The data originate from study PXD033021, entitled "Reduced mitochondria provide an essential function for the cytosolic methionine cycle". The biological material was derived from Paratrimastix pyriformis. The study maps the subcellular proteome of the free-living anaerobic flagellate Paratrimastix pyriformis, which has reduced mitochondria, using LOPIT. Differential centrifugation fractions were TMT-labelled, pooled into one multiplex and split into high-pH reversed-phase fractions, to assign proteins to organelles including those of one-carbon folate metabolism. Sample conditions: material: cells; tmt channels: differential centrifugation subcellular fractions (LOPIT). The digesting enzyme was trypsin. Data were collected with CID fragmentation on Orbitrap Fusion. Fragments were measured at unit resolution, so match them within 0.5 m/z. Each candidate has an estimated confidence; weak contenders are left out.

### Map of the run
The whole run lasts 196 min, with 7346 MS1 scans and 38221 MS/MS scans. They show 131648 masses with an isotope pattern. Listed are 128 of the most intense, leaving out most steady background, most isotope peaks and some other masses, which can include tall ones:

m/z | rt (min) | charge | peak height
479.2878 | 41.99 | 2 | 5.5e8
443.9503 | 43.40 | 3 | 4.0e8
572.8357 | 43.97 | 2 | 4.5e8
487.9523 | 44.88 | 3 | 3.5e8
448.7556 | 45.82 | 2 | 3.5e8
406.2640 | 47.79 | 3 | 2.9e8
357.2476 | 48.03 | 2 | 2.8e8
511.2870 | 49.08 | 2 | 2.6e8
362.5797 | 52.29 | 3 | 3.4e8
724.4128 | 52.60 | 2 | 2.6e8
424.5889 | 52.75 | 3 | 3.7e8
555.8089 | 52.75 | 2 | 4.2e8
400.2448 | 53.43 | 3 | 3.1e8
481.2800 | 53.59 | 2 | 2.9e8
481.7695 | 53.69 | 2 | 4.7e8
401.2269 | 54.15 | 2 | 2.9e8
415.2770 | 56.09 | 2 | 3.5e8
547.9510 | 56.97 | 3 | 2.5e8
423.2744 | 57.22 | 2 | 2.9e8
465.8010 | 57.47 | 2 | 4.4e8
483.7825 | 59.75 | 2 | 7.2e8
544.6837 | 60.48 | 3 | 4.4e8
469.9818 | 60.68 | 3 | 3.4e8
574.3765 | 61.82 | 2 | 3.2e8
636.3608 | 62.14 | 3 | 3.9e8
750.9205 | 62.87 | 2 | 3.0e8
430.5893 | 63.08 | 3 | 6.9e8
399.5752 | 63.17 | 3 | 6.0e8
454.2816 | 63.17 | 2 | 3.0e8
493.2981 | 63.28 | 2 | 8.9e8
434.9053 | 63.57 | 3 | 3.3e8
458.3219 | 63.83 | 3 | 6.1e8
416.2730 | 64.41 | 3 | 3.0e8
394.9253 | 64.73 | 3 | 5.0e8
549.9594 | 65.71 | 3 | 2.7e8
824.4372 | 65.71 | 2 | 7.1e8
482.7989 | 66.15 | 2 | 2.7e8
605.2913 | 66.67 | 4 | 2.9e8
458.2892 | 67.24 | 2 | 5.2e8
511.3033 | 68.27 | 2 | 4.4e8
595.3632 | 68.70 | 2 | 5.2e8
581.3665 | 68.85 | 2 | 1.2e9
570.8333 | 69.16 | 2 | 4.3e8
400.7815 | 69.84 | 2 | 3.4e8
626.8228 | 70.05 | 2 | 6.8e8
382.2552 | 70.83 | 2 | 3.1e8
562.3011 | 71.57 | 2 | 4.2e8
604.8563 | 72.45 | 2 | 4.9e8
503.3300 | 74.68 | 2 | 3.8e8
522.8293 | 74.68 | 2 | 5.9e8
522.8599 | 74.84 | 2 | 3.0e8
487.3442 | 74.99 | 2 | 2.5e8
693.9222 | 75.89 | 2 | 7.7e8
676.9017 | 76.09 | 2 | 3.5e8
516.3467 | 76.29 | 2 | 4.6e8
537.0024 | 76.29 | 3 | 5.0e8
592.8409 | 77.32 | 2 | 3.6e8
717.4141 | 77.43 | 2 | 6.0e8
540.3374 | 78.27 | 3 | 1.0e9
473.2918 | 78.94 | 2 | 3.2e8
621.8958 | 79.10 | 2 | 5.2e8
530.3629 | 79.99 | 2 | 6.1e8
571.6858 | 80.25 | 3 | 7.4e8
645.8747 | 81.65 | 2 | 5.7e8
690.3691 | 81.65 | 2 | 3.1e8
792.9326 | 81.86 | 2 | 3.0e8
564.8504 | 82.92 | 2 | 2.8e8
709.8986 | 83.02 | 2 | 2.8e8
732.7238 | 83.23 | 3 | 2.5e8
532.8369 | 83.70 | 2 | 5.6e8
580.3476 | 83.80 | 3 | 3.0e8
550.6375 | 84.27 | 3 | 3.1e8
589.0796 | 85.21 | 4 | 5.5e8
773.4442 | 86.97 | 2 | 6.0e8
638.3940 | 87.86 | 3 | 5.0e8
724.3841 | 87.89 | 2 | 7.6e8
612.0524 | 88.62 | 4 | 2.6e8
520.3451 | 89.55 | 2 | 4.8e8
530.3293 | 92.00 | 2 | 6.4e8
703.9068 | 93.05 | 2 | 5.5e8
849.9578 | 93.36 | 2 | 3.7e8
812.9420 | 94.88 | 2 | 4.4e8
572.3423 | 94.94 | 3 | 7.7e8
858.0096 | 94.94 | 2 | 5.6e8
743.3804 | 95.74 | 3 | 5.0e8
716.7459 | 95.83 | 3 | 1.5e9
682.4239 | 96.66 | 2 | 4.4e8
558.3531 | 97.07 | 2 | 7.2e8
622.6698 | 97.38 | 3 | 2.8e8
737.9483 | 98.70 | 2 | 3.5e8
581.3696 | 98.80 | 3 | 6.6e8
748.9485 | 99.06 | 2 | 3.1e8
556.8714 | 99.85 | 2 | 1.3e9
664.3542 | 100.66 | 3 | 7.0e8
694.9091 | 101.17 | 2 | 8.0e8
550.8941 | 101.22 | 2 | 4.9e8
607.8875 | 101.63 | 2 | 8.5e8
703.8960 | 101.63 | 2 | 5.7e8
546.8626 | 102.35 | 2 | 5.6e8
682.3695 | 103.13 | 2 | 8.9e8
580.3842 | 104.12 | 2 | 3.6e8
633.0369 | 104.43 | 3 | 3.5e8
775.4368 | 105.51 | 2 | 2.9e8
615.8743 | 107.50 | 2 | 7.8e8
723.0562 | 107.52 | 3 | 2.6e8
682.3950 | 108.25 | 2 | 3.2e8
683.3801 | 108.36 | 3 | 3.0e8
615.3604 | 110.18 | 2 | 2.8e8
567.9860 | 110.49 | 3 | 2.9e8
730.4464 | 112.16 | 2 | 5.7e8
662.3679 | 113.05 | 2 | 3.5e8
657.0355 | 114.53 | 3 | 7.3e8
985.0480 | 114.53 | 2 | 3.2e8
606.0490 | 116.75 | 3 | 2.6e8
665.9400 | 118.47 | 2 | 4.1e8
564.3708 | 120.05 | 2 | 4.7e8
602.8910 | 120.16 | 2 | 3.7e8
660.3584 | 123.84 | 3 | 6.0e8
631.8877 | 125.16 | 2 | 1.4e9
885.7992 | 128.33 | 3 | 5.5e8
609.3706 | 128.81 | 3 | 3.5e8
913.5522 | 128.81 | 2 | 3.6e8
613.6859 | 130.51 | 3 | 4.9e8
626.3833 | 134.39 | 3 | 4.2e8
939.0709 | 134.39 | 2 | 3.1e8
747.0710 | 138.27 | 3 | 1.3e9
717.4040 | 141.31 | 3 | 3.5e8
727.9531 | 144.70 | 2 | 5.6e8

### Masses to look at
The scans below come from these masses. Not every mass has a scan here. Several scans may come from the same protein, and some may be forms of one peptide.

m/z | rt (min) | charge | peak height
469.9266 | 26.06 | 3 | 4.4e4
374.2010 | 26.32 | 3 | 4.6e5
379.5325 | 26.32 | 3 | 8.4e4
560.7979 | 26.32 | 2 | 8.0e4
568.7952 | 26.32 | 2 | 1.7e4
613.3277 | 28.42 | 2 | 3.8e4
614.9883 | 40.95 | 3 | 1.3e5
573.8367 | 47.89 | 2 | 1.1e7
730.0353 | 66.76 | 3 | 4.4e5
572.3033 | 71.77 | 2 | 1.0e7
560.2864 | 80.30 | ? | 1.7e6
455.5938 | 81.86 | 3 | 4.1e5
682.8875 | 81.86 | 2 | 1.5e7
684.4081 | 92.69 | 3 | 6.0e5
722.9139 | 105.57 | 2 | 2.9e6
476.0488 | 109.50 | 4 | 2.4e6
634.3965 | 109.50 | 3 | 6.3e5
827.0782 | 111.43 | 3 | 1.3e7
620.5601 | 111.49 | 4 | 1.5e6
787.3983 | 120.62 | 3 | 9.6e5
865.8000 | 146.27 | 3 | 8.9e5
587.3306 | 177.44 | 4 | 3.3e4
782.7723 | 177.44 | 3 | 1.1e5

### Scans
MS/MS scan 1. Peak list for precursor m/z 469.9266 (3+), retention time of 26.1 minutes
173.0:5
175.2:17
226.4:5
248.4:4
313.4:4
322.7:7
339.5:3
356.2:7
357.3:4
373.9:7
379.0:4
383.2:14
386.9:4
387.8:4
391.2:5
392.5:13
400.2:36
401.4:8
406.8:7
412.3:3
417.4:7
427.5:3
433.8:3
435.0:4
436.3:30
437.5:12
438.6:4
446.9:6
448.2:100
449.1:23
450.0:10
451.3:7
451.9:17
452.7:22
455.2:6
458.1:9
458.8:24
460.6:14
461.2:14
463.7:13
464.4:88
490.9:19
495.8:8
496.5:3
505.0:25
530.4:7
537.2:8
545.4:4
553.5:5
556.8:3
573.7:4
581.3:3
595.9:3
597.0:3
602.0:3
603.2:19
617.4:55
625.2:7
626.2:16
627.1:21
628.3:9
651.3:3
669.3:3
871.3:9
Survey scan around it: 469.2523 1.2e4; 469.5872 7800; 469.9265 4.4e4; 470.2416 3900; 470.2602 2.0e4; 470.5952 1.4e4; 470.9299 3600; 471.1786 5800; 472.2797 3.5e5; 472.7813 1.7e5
Annotation: 175.2 [y1] | 400.2 [y3] | 401.4 [y3 isotope] | 436.3 [b5^2] | 505.0 [b6^2] | 537.2 [y4] | 553.5 [b7^2] | 617.4 [b8^2] | 626.2 [b3-18] | 651.3 [y5]
Putative peptide: [+229.1629]-REELNHPQR 99%
Source protein: Transcription factor TFIIIB component b (PAPYR_2257, A0ABQ8UQW2)

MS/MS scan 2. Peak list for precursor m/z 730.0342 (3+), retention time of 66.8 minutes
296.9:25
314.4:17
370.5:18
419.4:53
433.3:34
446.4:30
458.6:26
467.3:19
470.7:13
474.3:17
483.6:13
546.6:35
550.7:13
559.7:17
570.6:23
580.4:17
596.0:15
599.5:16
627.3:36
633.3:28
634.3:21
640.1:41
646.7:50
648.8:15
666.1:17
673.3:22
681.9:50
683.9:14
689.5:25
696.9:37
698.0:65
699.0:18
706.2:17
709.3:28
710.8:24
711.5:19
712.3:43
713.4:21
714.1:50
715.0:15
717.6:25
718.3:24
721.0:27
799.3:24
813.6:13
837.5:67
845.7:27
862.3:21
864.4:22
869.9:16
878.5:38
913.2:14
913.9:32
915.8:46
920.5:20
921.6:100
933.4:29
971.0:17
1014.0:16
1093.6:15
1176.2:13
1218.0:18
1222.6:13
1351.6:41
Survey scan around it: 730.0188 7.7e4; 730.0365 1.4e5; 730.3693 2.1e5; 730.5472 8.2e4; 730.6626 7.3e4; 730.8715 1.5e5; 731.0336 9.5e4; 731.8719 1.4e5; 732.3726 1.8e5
Annotation: 314.4 [y4^2] | 419.4 [y9^3 or y6^2] | 433.3 [y2] | 627.3 [y4] | 721.0 [y11^2] | 837.5 [y6] | 862.3 [b6] | 878.5 [b14^2] | 933.4 [b7] | 1093.6 [b8] | 1222.6 [b9] | 1351.6 [b10]
Putative peptide: [+229.1629]-SASC[+57.0215]LNAC[+57.0215]EEPLGHGK[+229.1629] 99%
Source protein: EGF-like domain-containing protein (PAPYR_5067, A0ABQ8UM10)

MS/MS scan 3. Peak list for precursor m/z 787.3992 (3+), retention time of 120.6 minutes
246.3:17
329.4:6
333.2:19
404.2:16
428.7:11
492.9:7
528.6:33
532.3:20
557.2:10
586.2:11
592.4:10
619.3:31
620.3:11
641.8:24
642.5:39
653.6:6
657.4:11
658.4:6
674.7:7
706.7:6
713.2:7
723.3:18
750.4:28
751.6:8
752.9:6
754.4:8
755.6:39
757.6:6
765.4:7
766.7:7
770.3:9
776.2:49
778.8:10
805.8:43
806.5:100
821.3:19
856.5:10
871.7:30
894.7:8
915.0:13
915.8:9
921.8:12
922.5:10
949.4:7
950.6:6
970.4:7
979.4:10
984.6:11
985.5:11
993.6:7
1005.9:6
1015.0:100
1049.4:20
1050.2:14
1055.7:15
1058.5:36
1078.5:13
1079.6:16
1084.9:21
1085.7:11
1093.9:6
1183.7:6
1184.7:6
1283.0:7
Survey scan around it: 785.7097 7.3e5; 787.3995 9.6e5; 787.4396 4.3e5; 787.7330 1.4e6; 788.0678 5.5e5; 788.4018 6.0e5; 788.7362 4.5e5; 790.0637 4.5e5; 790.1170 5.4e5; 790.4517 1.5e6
Annotation: 246.3 [y2] | 333.2 [y3] | 404.2 [y4] | 428.7 [b6^2] | 532.3 [y5] | 586.2 [b3] | 592.4 [b9^2] | 619.3 [y6] | 620.3 [y6 isotope] | 641.8 [b10^2] | 653.6 [y12^2] | 657.4 [b4] | 658.4 [b4 isotope] | 750.4 [y7] | 752.9 [y14^2] | 770.3 [b12^2] | 805.8 [b13^2] | 821.3 [y8] | 856.5 [b6] | 871.7 [b14^2] | 915.0 [b15^2] | 949.4 [y9] | 979.4 [b16^2] | 984.6 [b7] | 1015.0 [b17^2] | 1055.7 [b8] | 1058.5 [b18^2] | 1078.5 [y10] | 1183.7 [b9]
Putative peptide: [+229.1629]-DQLAQAQAQVEQAMSQASAR 99%
Source protein: Nucleoprotein TPR (PAPYR_10645, A0ABQ8U850)

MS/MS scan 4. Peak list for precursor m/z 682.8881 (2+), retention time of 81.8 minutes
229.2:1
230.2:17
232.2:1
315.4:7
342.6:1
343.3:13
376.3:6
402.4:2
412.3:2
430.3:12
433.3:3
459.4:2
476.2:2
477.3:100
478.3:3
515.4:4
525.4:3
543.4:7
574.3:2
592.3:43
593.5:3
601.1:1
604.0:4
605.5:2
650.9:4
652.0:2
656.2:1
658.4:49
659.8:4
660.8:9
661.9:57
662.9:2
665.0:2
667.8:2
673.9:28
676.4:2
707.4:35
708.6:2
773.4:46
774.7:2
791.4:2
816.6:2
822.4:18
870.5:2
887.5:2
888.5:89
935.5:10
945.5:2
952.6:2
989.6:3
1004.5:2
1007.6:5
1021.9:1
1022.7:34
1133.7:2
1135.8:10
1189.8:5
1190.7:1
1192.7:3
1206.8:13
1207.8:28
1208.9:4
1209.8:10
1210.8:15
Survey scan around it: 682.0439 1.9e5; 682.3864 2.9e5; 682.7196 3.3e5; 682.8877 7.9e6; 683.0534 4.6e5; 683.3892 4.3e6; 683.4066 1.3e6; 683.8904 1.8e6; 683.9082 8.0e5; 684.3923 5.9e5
Annotation: 315.4 [a1] | 343.3 [b1] | 376.3 [y1] | 430.3 [b2] | 477.3 [y2] | 478.3 [y2 isotope] | 515.4 [a3] | 525.4 [b3-18] | 543.4 [b3] | 574.3 [y3-18] | 592.3 [y3] | 593.5 [y3 isotope] | 658.4 [b4] | 673.9 [prec-18^2] | 707.4 [y4] | 773.4 [b5] | 822.4 [y5] | 888.5 [b6] | 935.5 [y6] | 989.6 [b7] | 1022.7 [y7]
Putative peptide: [+229.1629]-LSIDDDTK[+229.1629] 99%
Source protein: Mitogen-activated protein kinase (PAPYR_8005, A0ABQ8UBN5)

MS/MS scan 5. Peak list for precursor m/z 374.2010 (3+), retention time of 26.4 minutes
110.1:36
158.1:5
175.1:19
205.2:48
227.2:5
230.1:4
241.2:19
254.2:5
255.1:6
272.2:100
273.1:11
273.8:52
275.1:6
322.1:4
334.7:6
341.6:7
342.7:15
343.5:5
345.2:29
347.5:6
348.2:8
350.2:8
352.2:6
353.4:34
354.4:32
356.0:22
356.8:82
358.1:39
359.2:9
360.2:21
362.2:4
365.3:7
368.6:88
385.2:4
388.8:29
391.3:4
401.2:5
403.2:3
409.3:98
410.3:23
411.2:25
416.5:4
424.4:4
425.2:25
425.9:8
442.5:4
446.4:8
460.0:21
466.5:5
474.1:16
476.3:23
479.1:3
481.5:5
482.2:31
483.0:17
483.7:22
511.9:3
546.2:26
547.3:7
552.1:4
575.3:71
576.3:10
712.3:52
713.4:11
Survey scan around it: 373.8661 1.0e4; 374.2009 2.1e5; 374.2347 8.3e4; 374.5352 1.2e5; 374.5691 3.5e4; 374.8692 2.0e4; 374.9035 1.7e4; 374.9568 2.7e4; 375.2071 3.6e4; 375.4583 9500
Annotation: 110.1 [imm. H] | 158.1 [y1-17] | 175.1 [y1] | 205.2 [y3^2] | 254.2 [y2-18] | 272.2 [y2] | 273.8 [y4^2] | 345.2 [b1] | 356.8 [b4^2] | 368.6 [prec-18^3] | 388.8 [y6^2] | 409.3 [y3] | 410.3 [y3 isotope] | 425.2 [b5^2] | 474.1 [b6^2] | 476.3 [b2] | 546.2 [y4] | 575.3 [b3] | 576.3 [b3 isotope] | 712.3 [b4] | 713.4 [b4 isotope]
Putative peptide: [+229.1629]-DMVHHPR 99%
Source protein: Mitogen-activated protein kinase (PAPYR_8005, A0ABQ8UBN5)

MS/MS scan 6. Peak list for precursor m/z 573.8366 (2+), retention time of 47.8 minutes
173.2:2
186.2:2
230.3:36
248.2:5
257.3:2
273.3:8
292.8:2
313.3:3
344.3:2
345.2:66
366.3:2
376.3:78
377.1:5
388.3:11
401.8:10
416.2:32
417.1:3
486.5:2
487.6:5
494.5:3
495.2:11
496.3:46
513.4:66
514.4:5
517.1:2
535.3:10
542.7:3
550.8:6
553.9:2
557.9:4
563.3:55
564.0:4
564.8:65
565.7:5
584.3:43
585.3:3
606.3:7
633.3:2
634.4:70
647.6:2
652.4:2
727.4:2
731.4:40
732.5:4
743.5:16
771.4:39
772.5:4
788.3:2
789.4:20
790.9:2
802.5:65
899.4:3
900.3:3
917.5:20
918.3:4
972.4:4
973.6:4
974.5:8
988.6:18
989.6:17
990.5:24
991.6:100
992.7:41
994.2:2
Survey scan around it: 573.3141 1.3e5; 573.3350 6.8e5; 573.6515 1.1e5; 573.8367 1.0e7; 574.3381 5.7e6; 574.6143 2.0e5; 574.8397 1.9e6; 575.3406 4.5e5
Annotation: no ion series assigned
Putative peptide: none found

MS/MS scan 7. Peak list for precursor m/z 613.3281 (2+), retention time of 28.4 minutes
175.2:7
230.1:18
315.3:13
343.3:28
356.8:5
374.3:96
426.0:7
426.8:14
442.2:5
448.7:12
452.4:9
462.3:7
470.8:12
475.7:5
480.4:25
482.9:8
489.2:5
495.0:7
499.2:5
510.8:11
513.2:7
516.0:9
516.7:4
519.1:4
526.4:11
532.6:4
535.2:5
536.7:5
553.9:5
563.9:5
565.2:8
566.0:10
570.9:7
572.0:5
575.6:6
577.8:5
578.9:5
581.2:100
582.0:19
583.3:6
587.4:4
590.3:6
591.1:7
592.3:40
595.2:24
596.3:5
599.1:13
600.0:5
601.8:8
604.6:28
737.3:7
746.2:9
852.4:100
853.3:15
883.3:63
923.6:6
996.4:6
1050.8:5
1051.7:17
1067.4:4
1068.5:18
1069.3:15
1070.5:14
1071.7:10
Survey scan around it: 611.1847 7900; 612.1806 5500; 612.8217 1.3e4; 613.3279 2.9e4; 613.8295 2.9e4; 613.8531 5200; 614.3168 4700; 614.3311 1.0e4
Annotation: 175.2 [y1] | 315.3 [a1] | 343.3 [b1] | 374.3 [y3] | 426.8 [b5^2] | 452.4 [a2] | 480.4 [b2] | 489.2 [y4] | 526.4 [b7^2] | 581.2 [a3] | 604.6 [prec-18^2] | 737.3 [b4] | 746.2 [y6] | 852.4 [b5] | 853.3 [b5 isotope] | 883.3 [y7] | 923.6 [b6] | 1051.7 [b7]
Putative peptide: [+229.1629]-LHEQDAQR 95%
Source protein: Nucleoprotein TPR (PAPYR_10645, A0ABQ8U850)

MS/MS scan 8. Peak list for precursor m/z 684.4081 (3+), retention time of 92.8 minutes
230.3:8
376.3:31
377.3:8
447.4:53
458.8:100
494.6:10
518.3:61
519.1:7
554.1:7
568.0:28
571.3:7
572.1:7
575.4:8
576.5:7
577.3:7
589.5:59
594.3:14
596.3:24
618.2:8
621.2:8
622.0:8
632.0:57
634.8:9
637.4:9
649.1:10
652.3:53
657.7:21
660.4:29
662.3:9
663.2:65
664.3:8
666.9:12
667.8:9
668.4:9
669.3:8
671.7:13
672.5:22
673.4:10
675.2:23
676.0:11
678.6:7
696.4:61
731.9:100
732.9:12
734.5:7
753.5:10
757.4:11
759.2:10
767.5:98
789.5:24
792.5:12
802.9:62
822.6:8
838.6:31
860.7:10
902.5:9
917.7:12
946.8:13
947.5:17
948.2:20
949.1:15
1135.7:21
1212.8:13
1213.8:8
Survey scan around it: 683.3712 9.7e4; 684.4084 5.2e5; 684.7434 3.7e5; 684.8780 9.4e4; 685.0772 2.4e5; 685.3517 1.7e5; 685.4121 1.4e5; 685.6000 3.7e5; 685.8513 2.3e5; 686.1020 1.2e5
Annotation: 376.3 [y1] | 377.3 [y1 isotope] | 447.4 [y2] | 458.8 [b4^2] | 494.6 [b5^2] | 518.3 [y3] | 568.0 [b6^2] | 589.5 [y4] | 596.3 [b7^2] | 632.0 [b8^2] | 660.4 [y5] | 678.6 [prec-18^3] | 696.4 [b9^2] | 731.9 [b10^2] | 767.5 [b11^2] | 789.5 [y6] | 802.9 [b12^2] | 838.6 [b13^2] | 917.7 [y8] | 1135.7 [y10]
Putative peptide: [+229.1629]-TK[+229.1629]LDAFGAEAAAAK[+229.1629] 99%
Source protein: Nucleoprotein TPR (PAPYR_10645, A0ABQ8U850)

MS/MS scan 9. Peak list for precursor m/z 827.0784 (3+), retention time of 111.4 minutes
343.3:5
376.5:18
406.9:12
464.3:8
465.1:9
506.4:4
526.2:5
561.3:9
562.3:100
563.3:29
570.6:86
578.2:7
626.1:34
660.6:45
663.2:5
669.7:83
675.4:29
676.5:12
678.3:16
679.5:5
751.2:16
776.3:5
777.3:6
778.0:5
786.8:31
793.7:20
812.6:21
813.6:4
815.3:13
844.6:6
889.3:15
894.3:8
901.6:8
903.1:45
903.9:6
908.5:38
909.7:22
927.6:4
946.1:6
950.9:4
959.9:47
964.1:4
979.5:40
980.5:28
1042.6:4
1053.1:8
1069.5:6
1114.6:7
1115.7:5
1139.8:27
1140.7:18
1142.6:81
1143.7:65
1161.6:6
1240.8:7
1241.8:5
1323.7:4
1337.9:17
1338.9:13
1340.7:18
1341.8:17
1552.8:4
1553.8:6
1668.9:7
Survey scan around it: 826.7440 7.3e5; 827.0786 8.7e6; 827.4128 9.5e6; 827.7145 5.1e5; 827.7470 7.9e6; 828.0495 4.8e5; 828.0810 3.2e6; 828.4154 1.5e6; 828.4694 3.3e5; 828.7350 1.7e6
Annotation: 343.3 [b1] | 376.5 [y1] | 406.9 [y4^2] | 464.3 [y5^2] | 506.4 [b2] | 562.3 [y2] | 570.6 [y7^2] | 660.6 [y9-18^2 or b4-18] | 669.7 [y9^2] | 675.4 [y3] | 676.5 [y3 isotope] | 678.3 [b4] | 679.5 [b4 isotope] | 751.2 [y10^2] | 786.8 [y11^2] | 793.7 [b5] | 812.6 [y4] | 813.6 [y4 isotope] | 901.6 [y13^2] | 903.1 [b14^2] | 908.5 [b6] | 927.6 [y5] | 959.9 [b15^2] | 979.5 [b7] | 980.5 [b7 isotope] | 1042.6 [y6] | 1139.8 [y7] | 1140.7 [y7 isotope] | 1142.6 [b8] | 1143.7 [b8 isotope] | 1240.8 [y8] | 1241.8 [y8 isotope] | 1337.9 [y9] | 1338.9 [y9 isotope] | 1340.7 [b10] | 1341.8 [b10 isotope] | 1552.8 [b12] | 1553.8 [y11-18] | 1668.9 [y12-18]
Putative peptide: [+229.1629]-LYGDDDAYPTPDDHIWK[+229.1629] 99%
Source protein: EGF-like domain-containing protein (PAPYR_5067, A0ABQ8UM10)

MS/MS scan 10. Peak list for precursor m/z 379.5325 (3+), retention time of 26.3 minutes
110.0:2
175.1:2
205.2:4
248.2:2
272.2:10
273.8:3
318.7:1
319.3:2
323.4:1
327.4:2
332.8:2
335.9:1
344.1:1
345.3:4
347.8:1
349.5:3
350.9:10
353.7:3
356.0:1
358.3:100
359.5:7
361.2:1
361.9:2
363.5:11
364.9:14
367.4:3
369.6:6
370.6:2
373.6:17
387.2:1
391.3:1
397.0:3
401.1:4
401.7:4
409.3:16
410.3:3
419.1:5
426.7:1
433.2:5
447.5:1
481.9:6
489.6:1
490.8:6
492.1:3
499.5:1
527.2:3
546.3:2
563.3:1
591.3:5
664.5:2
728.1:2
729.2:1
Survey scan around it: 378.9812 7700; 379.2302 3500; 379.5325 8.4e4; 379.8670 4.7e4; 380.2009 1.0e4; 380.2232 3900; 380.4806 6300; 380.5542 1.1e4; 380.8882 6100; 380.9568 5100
Relative to scan 5, this peptide measures about 15.99 Da heavier. The peaks in common include that scan's b1, y1, y2, y3, y3^2, y4 and y4^2. Moved by the same mass, divided by the ion's charge: scan 5's b2 to 492.1, b3 to 591.3, b4^2 to 364.9, b5^2 to 433.2, b6^2 to 481.9.
Annotation: 175.1 [y1] | 205.2 [y3^2] | 272.2 [y2] | 273.8 [y4^2] | 345.3 [b1] | 364.9 [b4^2] | 373.6 [prec-18^3] | 397.0 [y6^2] | 409.3 [y3] | 410.3 [y3 isotope] | 433.2 [b5^2] | 481.9 [b6^2] | 492.1 [b2] | 546.3 [y4] | 591.3 [b3]
Putative peptide: [+229.1629]-DM[+15.9949]VHHPR 99%
Source protein: Mitogen-activated protein kinase (PAPYR_8005, A0ABQ8UBN5)

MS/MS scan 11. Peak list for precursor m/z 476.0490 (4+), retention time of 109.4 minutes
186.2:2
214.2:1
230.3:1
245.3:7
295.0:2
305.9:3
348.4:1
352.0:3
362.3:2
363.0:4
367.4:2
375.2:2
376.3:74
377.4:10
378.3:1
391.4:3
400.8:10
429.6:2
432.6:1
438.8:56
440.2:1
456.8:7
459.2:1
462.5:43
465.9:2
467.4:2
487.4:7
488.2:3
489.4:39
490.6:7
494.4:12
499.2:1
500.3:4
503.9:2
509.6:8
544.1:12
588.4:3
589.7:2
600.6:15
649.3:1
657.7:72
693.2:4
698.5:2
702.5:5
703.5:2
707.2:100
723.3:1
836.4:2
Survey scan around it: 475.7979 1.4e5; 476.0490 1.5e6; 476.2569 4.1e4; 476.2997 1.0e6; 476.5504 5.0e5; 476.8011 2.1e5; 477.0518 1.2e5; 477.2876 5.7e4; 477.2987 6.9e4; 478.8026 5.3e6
Annotation: 245.3 [y2^2] | 295.0 [y3^2] | 305.9 [b3^2] | 352.0 [y4^2] | 376.3 [y1] | 377.4 [y1 isotope] | 400.8 [b8^3] | 438.8 [b9^3] | 487.4 [b6^2] | 489.4 [y2] | 490.6 [y2 isotope] | 544.1 [b7^2] | 588.4 [y3] | 600.6 [b8^2] | 657.7 [b9^2] | 702.5 [y4] | 703.5 [y4 isotope] | 707.2 [b10^2] | 836.4 [b5]
Putative peptide: [+229.1629]-HENIIHLLNVLK[+229.1629] 99%
Source protein: Mitogen-activated protein kinase (PAPYR_8005, A0ABQ8UBN5)

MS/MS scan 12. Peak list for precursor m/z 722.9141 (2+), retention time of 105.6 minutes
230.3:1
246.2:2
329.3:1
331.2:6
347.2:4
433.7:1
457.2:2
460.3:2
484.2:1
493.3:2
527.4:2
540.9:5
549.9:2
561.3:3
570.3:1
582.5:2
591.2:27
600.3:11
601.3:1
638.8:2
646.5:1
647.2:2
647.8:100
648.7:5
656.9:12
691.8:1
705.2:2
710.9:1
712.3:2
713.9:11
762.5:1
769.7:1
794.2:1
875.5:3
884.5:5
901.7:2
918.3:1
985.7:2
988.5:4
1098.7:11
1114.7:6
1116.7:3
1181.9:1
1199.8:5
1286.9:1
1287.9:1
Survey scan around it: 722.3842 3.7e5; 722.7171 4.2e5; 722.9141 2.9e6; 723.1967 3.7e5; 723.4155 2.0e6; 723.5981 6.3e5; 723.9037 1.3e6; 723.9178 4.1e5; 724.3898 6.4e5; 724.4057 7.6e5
Annotation: 246.2 [y2] | 331.2 [b1] | 347.2 [y3] | 460.3 [y4] | 527.4 [b3] | 561.3 [y5] | 712.3 [b5] | 713.9 [prec-18^2] | 884.5 [b7] | 985.7 [b8] | 1098.7 [b9] | 1114.7 [y11] | 1199.8 [b10]
Putative peptide: [+229.1629]-TPVGQTATLTLN 99%
Source protein: EGF-like domain-containing protein (PAPYR_5067, A0ABQ8UM10)

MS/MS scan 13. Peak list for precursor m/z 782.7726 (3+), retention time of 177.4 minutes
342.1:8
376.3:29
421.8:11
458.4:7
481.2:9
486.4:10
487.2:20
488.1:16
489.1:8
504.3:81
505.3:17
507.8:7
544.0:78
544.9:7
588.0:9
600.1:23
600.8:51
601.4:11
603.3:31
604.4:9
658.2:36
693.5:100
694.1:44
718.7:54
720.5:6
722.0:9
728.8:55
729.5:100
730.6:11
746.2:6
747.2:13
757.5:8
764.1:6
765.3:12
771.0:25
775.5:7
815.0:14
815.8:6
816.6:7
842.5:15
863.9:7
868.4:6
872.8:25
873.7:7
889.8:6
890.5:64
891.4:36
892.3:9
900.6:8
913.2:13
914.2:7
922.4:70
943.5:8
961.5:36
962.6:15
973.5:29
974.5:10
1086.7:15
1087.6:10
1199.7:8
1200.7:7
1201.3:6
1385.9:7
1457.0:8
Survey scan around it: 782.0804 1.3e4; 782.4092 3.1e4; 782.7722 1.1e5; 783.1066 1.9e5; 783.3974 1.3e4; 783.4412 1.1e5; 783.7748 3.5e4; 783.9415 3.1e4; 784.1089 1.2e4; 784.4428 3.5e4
Annotation: 376.3 [y1] | 421.8 [b6^2] | 481.2 [y7^2] | 486.4 [y2-18] | 504.3 [y2] | 505.3 [y2 isotope] | 544.0 [b8^2] | 600.8 [b9^2] | 603.3 [y3] | 604.4 [y3 isotope] | 658.2 [b10^2] | 693.5 [b11^2] | 728.8 [b12^2] | 729.5 [b5] | 730.6 [b5 isotope] | 757.5 [y5-18] | 775.5 [y5] | 815.0 [b14^2] | 842.5 [b6] | 872.8 [b15^2] | 890.5 [y6] | 891.4 [y6 isotope] | 913.2 [b16-18^2] | 922.4 [b16^2] | 943.5 [y7-18] | 961.5 [y7] | 962.6 [y7 isotope] | 973.5 [b7] | 974.5 [b7 isotope] | 1086.7 [b8] | 1087.6 [b8 isotope] | 1199.7 [b9] | 1200.7 [b9 isotope] | 1385.9 [b11]
Putative peptide: [+229.1629]-TADLVLMILDAAN[+0.9840]GDVQK[+229.1629] 99%
Source protein: Developmentally-regulated GTP-binding protein 2 (PAPYR_3672, A0ABQ8UM67)

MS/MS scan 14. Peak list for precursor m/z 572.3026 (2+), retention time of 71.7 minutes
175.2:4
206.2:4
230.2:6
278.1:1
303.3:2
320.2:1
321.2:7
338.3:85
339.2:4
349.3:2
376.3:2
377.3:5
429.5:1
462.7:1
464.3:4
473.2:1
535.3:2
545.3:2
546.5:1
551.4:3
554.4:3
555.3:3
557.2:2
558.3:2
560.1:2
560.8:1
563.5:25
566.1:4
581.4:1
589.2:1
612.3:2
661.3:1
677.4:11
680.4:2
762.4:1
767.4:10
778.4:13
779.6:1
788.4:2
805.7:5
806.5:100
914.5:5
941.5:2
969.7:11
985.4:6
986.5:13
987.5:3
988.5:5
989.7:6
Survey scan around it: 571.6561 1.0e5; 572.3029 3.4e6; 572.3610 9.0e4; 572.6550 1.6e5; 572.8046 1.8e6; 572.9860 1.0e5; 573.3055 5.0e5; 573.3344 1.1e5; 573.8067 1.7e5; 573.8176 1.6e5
Annotation: 175.2 [y1] | 321.2 [y2-17] | 338.3 [y2] | 349.3 [a1] | 377.3 [b1] | 464.3 [b2] | 545.3 [b3-18] | 677.4 [b4] | 680.4 [y5] | 767.4 [y6] | 778.4 [a5] | 806.5 [b5] | 969.7 [b6]
Putative peptide: [+229.1629]-FSVNEYR 90%
Source protein: Mitogen-activated protein kinase (PAPYR_8005, A0ABQ8UBN5)

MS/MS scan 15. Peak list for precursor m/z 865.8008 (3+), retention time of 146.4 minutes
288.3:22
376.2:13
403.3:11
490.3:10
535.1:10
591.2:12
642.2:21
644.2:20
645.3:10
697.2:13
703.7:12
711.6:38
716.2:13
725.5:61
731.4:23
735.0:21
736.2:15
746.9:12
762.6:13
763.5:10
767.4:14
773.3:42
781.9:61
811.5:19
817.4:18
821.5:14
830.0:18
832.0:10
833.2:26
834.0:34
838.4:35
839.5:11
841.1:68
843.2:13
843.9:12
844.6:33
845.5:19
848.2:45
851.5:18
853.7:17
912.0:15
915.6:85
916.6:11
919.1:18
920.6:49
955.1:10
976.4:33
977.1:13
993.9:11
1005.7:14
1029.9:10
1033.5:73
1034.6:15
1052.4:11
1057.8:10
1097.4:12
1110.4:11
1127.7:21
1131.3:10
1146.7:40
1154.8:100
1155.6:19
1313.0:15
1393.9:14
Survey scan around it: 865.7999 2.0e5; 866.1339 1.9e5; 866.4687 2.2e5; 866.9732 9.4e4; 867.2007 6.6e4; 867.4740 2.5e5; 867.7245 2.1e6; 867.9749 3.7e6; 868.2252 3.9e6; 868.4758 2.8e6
Annotation: 288.3 [y2] | 403.3 [y3] | 644.2 [y5] | 645.3 [y5 isotope] | 725.5 [b12^2] | 731.4 [b5] | 735.0 [y12^2] | 773.3 [y6] | 781.9 [b13^2] | 838.4 [b14^2] | 841.1 [y14^2] | 844.6 [b6] | 845.5 [b6 isotope] | 912.0 [b15^2] | 915.6 [b7] | 916.6 [b7 isotope] | 920.6 [y7] | 976.4 [b16^2] | 1033.5 [y8] | 1034.6 [y8 isotope] | 1097.4 [b18^2] | 1127.7 [b9] | 1146.7 [y9] | 1154.8 [b19^2]
Putative peptide: [+229.1629]-ALEMGLAPDQGHLLFELQDLR 99%
Source protein: Nucleoprotein TPR (PAPYR_10645, A0ABQ8U850)

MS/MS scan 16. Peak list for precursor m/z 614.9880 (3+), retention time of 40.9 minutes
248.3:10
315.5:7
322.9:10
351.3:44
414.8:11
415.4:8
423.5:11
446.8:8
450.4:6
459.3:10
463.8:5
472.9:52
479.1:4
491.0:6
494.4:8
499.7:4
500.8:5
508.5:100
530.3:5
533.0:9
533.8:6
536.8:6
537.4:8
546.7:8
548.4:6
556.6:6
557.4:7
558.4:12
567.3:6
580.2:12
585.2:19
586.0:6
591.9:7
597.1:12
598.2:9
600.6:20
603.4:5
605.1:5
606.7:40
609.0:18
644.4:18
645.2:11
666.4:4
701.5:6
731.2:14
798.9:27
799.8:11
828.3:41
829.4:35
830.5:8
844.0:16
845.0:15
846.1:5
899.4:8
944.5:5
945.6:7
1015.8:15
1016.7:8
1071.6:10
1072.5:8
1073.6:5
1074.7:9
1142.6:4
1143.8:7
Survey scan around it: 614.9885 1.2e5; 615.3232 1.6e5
Annotation: 322.9 [y6^2] | 351.3 [b4^2] | 414.8 [y8^2] | 423.5 [b6^2] | 450.4 [y9^2] | 472.9 [b7^2] | 508.5 [b8^2] | 556.6 [b9^2] | 558.4 [a3] | 600.6 [b10^2] | 609.0 [prec-18^3] | 644.4 [y6] | 701.5 [b4] | 731.2 [y7] | 828.3 [y8] | 899.4 [y9] | 944.5 [b7] | 1142.6 [y12]
Putative peptide: [+229.1629]-RAEDGSVAPSPTSPSR 90%
Source protein: Nucleoprotein TPR (PAPYR_10645, A0ABQ8U850)

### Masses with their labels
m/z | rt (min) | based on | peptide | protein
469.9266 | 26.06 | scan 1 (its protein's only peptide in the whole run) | [+229.1629]-REELNHPQR | Transcription factor TFIIIB component b (A0ABQ8UQW2) (rests on one peptide)
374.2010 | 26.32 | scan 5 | [+229.1629]-DMVHHPR | Mitogen-activated protein kinase (A0ABQ8UBN5)
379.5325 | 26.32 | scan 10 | [+229.1629]-DM[+15.9949]VHHPR | Mitogen-activated protein kinase (A0ABQ8UBN5)
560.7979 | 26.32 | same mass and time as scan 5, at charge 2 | [+229.1629]-DMVHHPR | Mitogen-activated protein kinase (A0ABQ8UBN5)
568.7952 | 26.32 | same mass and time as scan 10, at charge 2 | [+229.1629]-DM[+15.9949]VHHPR | Mitogen-activated protein kinase (A0ABQ8UBN5)
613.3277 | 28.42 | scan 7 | [+229.1629]-LHEQDAQR | Nucleoprotein TPR (A0ABQ8U850)
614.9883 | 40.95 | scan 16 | [+229.1629]-RAEDGSVAPSPTSPSR | Nucleoprotein TPR (A0ABQ8U850)
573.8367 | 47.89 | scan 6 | unassigned | -
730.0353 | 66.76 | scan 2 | [+229.1629]-SASC[+57.0215]LNAC[+57.0215]EEPLGHGK[+229.1629] | EGF-like domain-containing protein (A0ABQ8UM10)
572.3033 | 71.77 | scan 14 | [+229.1629]-FSVNEYR | Mitogen-activated protein kinase (A0ABQ8UBN5)
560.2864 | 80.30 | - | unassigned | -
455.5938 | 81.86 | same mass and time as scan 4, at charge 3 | [+229.1629]-LSIDDDTK[+229.1629] | Mitogen-activated protein kinase (A0ABQ8UBN5)
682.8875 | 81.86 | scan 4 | [+229.1629]-LSIDDDTK[+229.1629] | Mitogen-activated protein kinase (A0ABQ8UBN5)
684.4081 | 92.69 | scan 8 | [+229.1629]-TK[+229.1629]LDAFGAEAAAAK[+229.1629] | Nucleoprotein TPR (A0ABQ8U850)
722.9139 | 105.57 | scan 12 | [+229.1629]-TPVGQTATLTLN | EGF-like domain-containing protein (A0ABQ8UM10)
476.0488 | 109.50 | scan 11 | [+229.1629]-HENIIHLLNVLK[+229.1629] | Mitogen-activated protein kinase (A0ABQ8UBN5)
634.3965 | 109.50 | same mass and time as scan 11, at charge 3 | [+229.1629]-HENIIHLLNVLK[+229.1629] | Mitogen-activated protein kinase (A0ABQ8UBN5)
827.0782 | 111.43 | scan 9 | [+229.1629]-LYGDDDAYPTPDDHIWK[+229.1629] | EGF-like domain-containing protein (A0ABQ8UM10)
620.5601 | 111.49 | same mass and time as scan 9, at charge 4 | [+229.1629]-LYGDDDAYPTPDDHIWK[+229.1629] | EGF-like domain-containing protein (A0ABQ8UM10)
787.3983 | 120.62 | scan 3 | [+229.1629]-DQLAQAQAQVEQAMSQASAR | Nucleoprotein TPR (A0ABQ8U850)
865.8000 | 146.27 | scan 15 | [+229.1629]-ALEMGLAPDQGHLLFELQDLR | Nucleoprotein TPR (A0ABQ8U850)
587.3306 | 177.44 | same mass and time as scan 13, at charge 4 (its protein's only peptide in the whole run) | [+229.1629]-TADLVLMILDAAN[+0.9840]GDVQK[+229.1629] | Developmentally-regulated GTP-binding protein 2 (A0ABQ8UM67) (rests on one peptide)
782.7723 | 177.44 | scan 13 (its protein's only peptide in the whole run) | [+229.1629]-TADLVLMILDAAN[+0.9840]GDVQK[+229.1629] | Developmentally-regulated GTP-binding protein 2 (A0ABQ8UM67) (rests on one peptide)

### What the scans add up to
- Scans 2, 9 and 12: 3 peptides of EGF-like domain-containing protein (PAPYR_5067, A0ABQ8UM10). These scans cover residues 35-50 and 272-300 of its 463 residues.
- Scans 3, 7, 8, 15 and 16: 5 peptides of Nucleoprotein TPR (PAPYR_10645, A0ABQ8U850). These scans cover residues 274-294, 752-771, 1028-1035, 1182-1195 and 1345-1360 of its 1552 residues.
- Scans 4, 5, 10, 11 and 14: 4 peptides of Mitogen-activated protein kinase (PAPYR_8005, A0ABQ8UBN5). These scans cover residues 70-81, 321-335 and 347-353 of its 550 residues.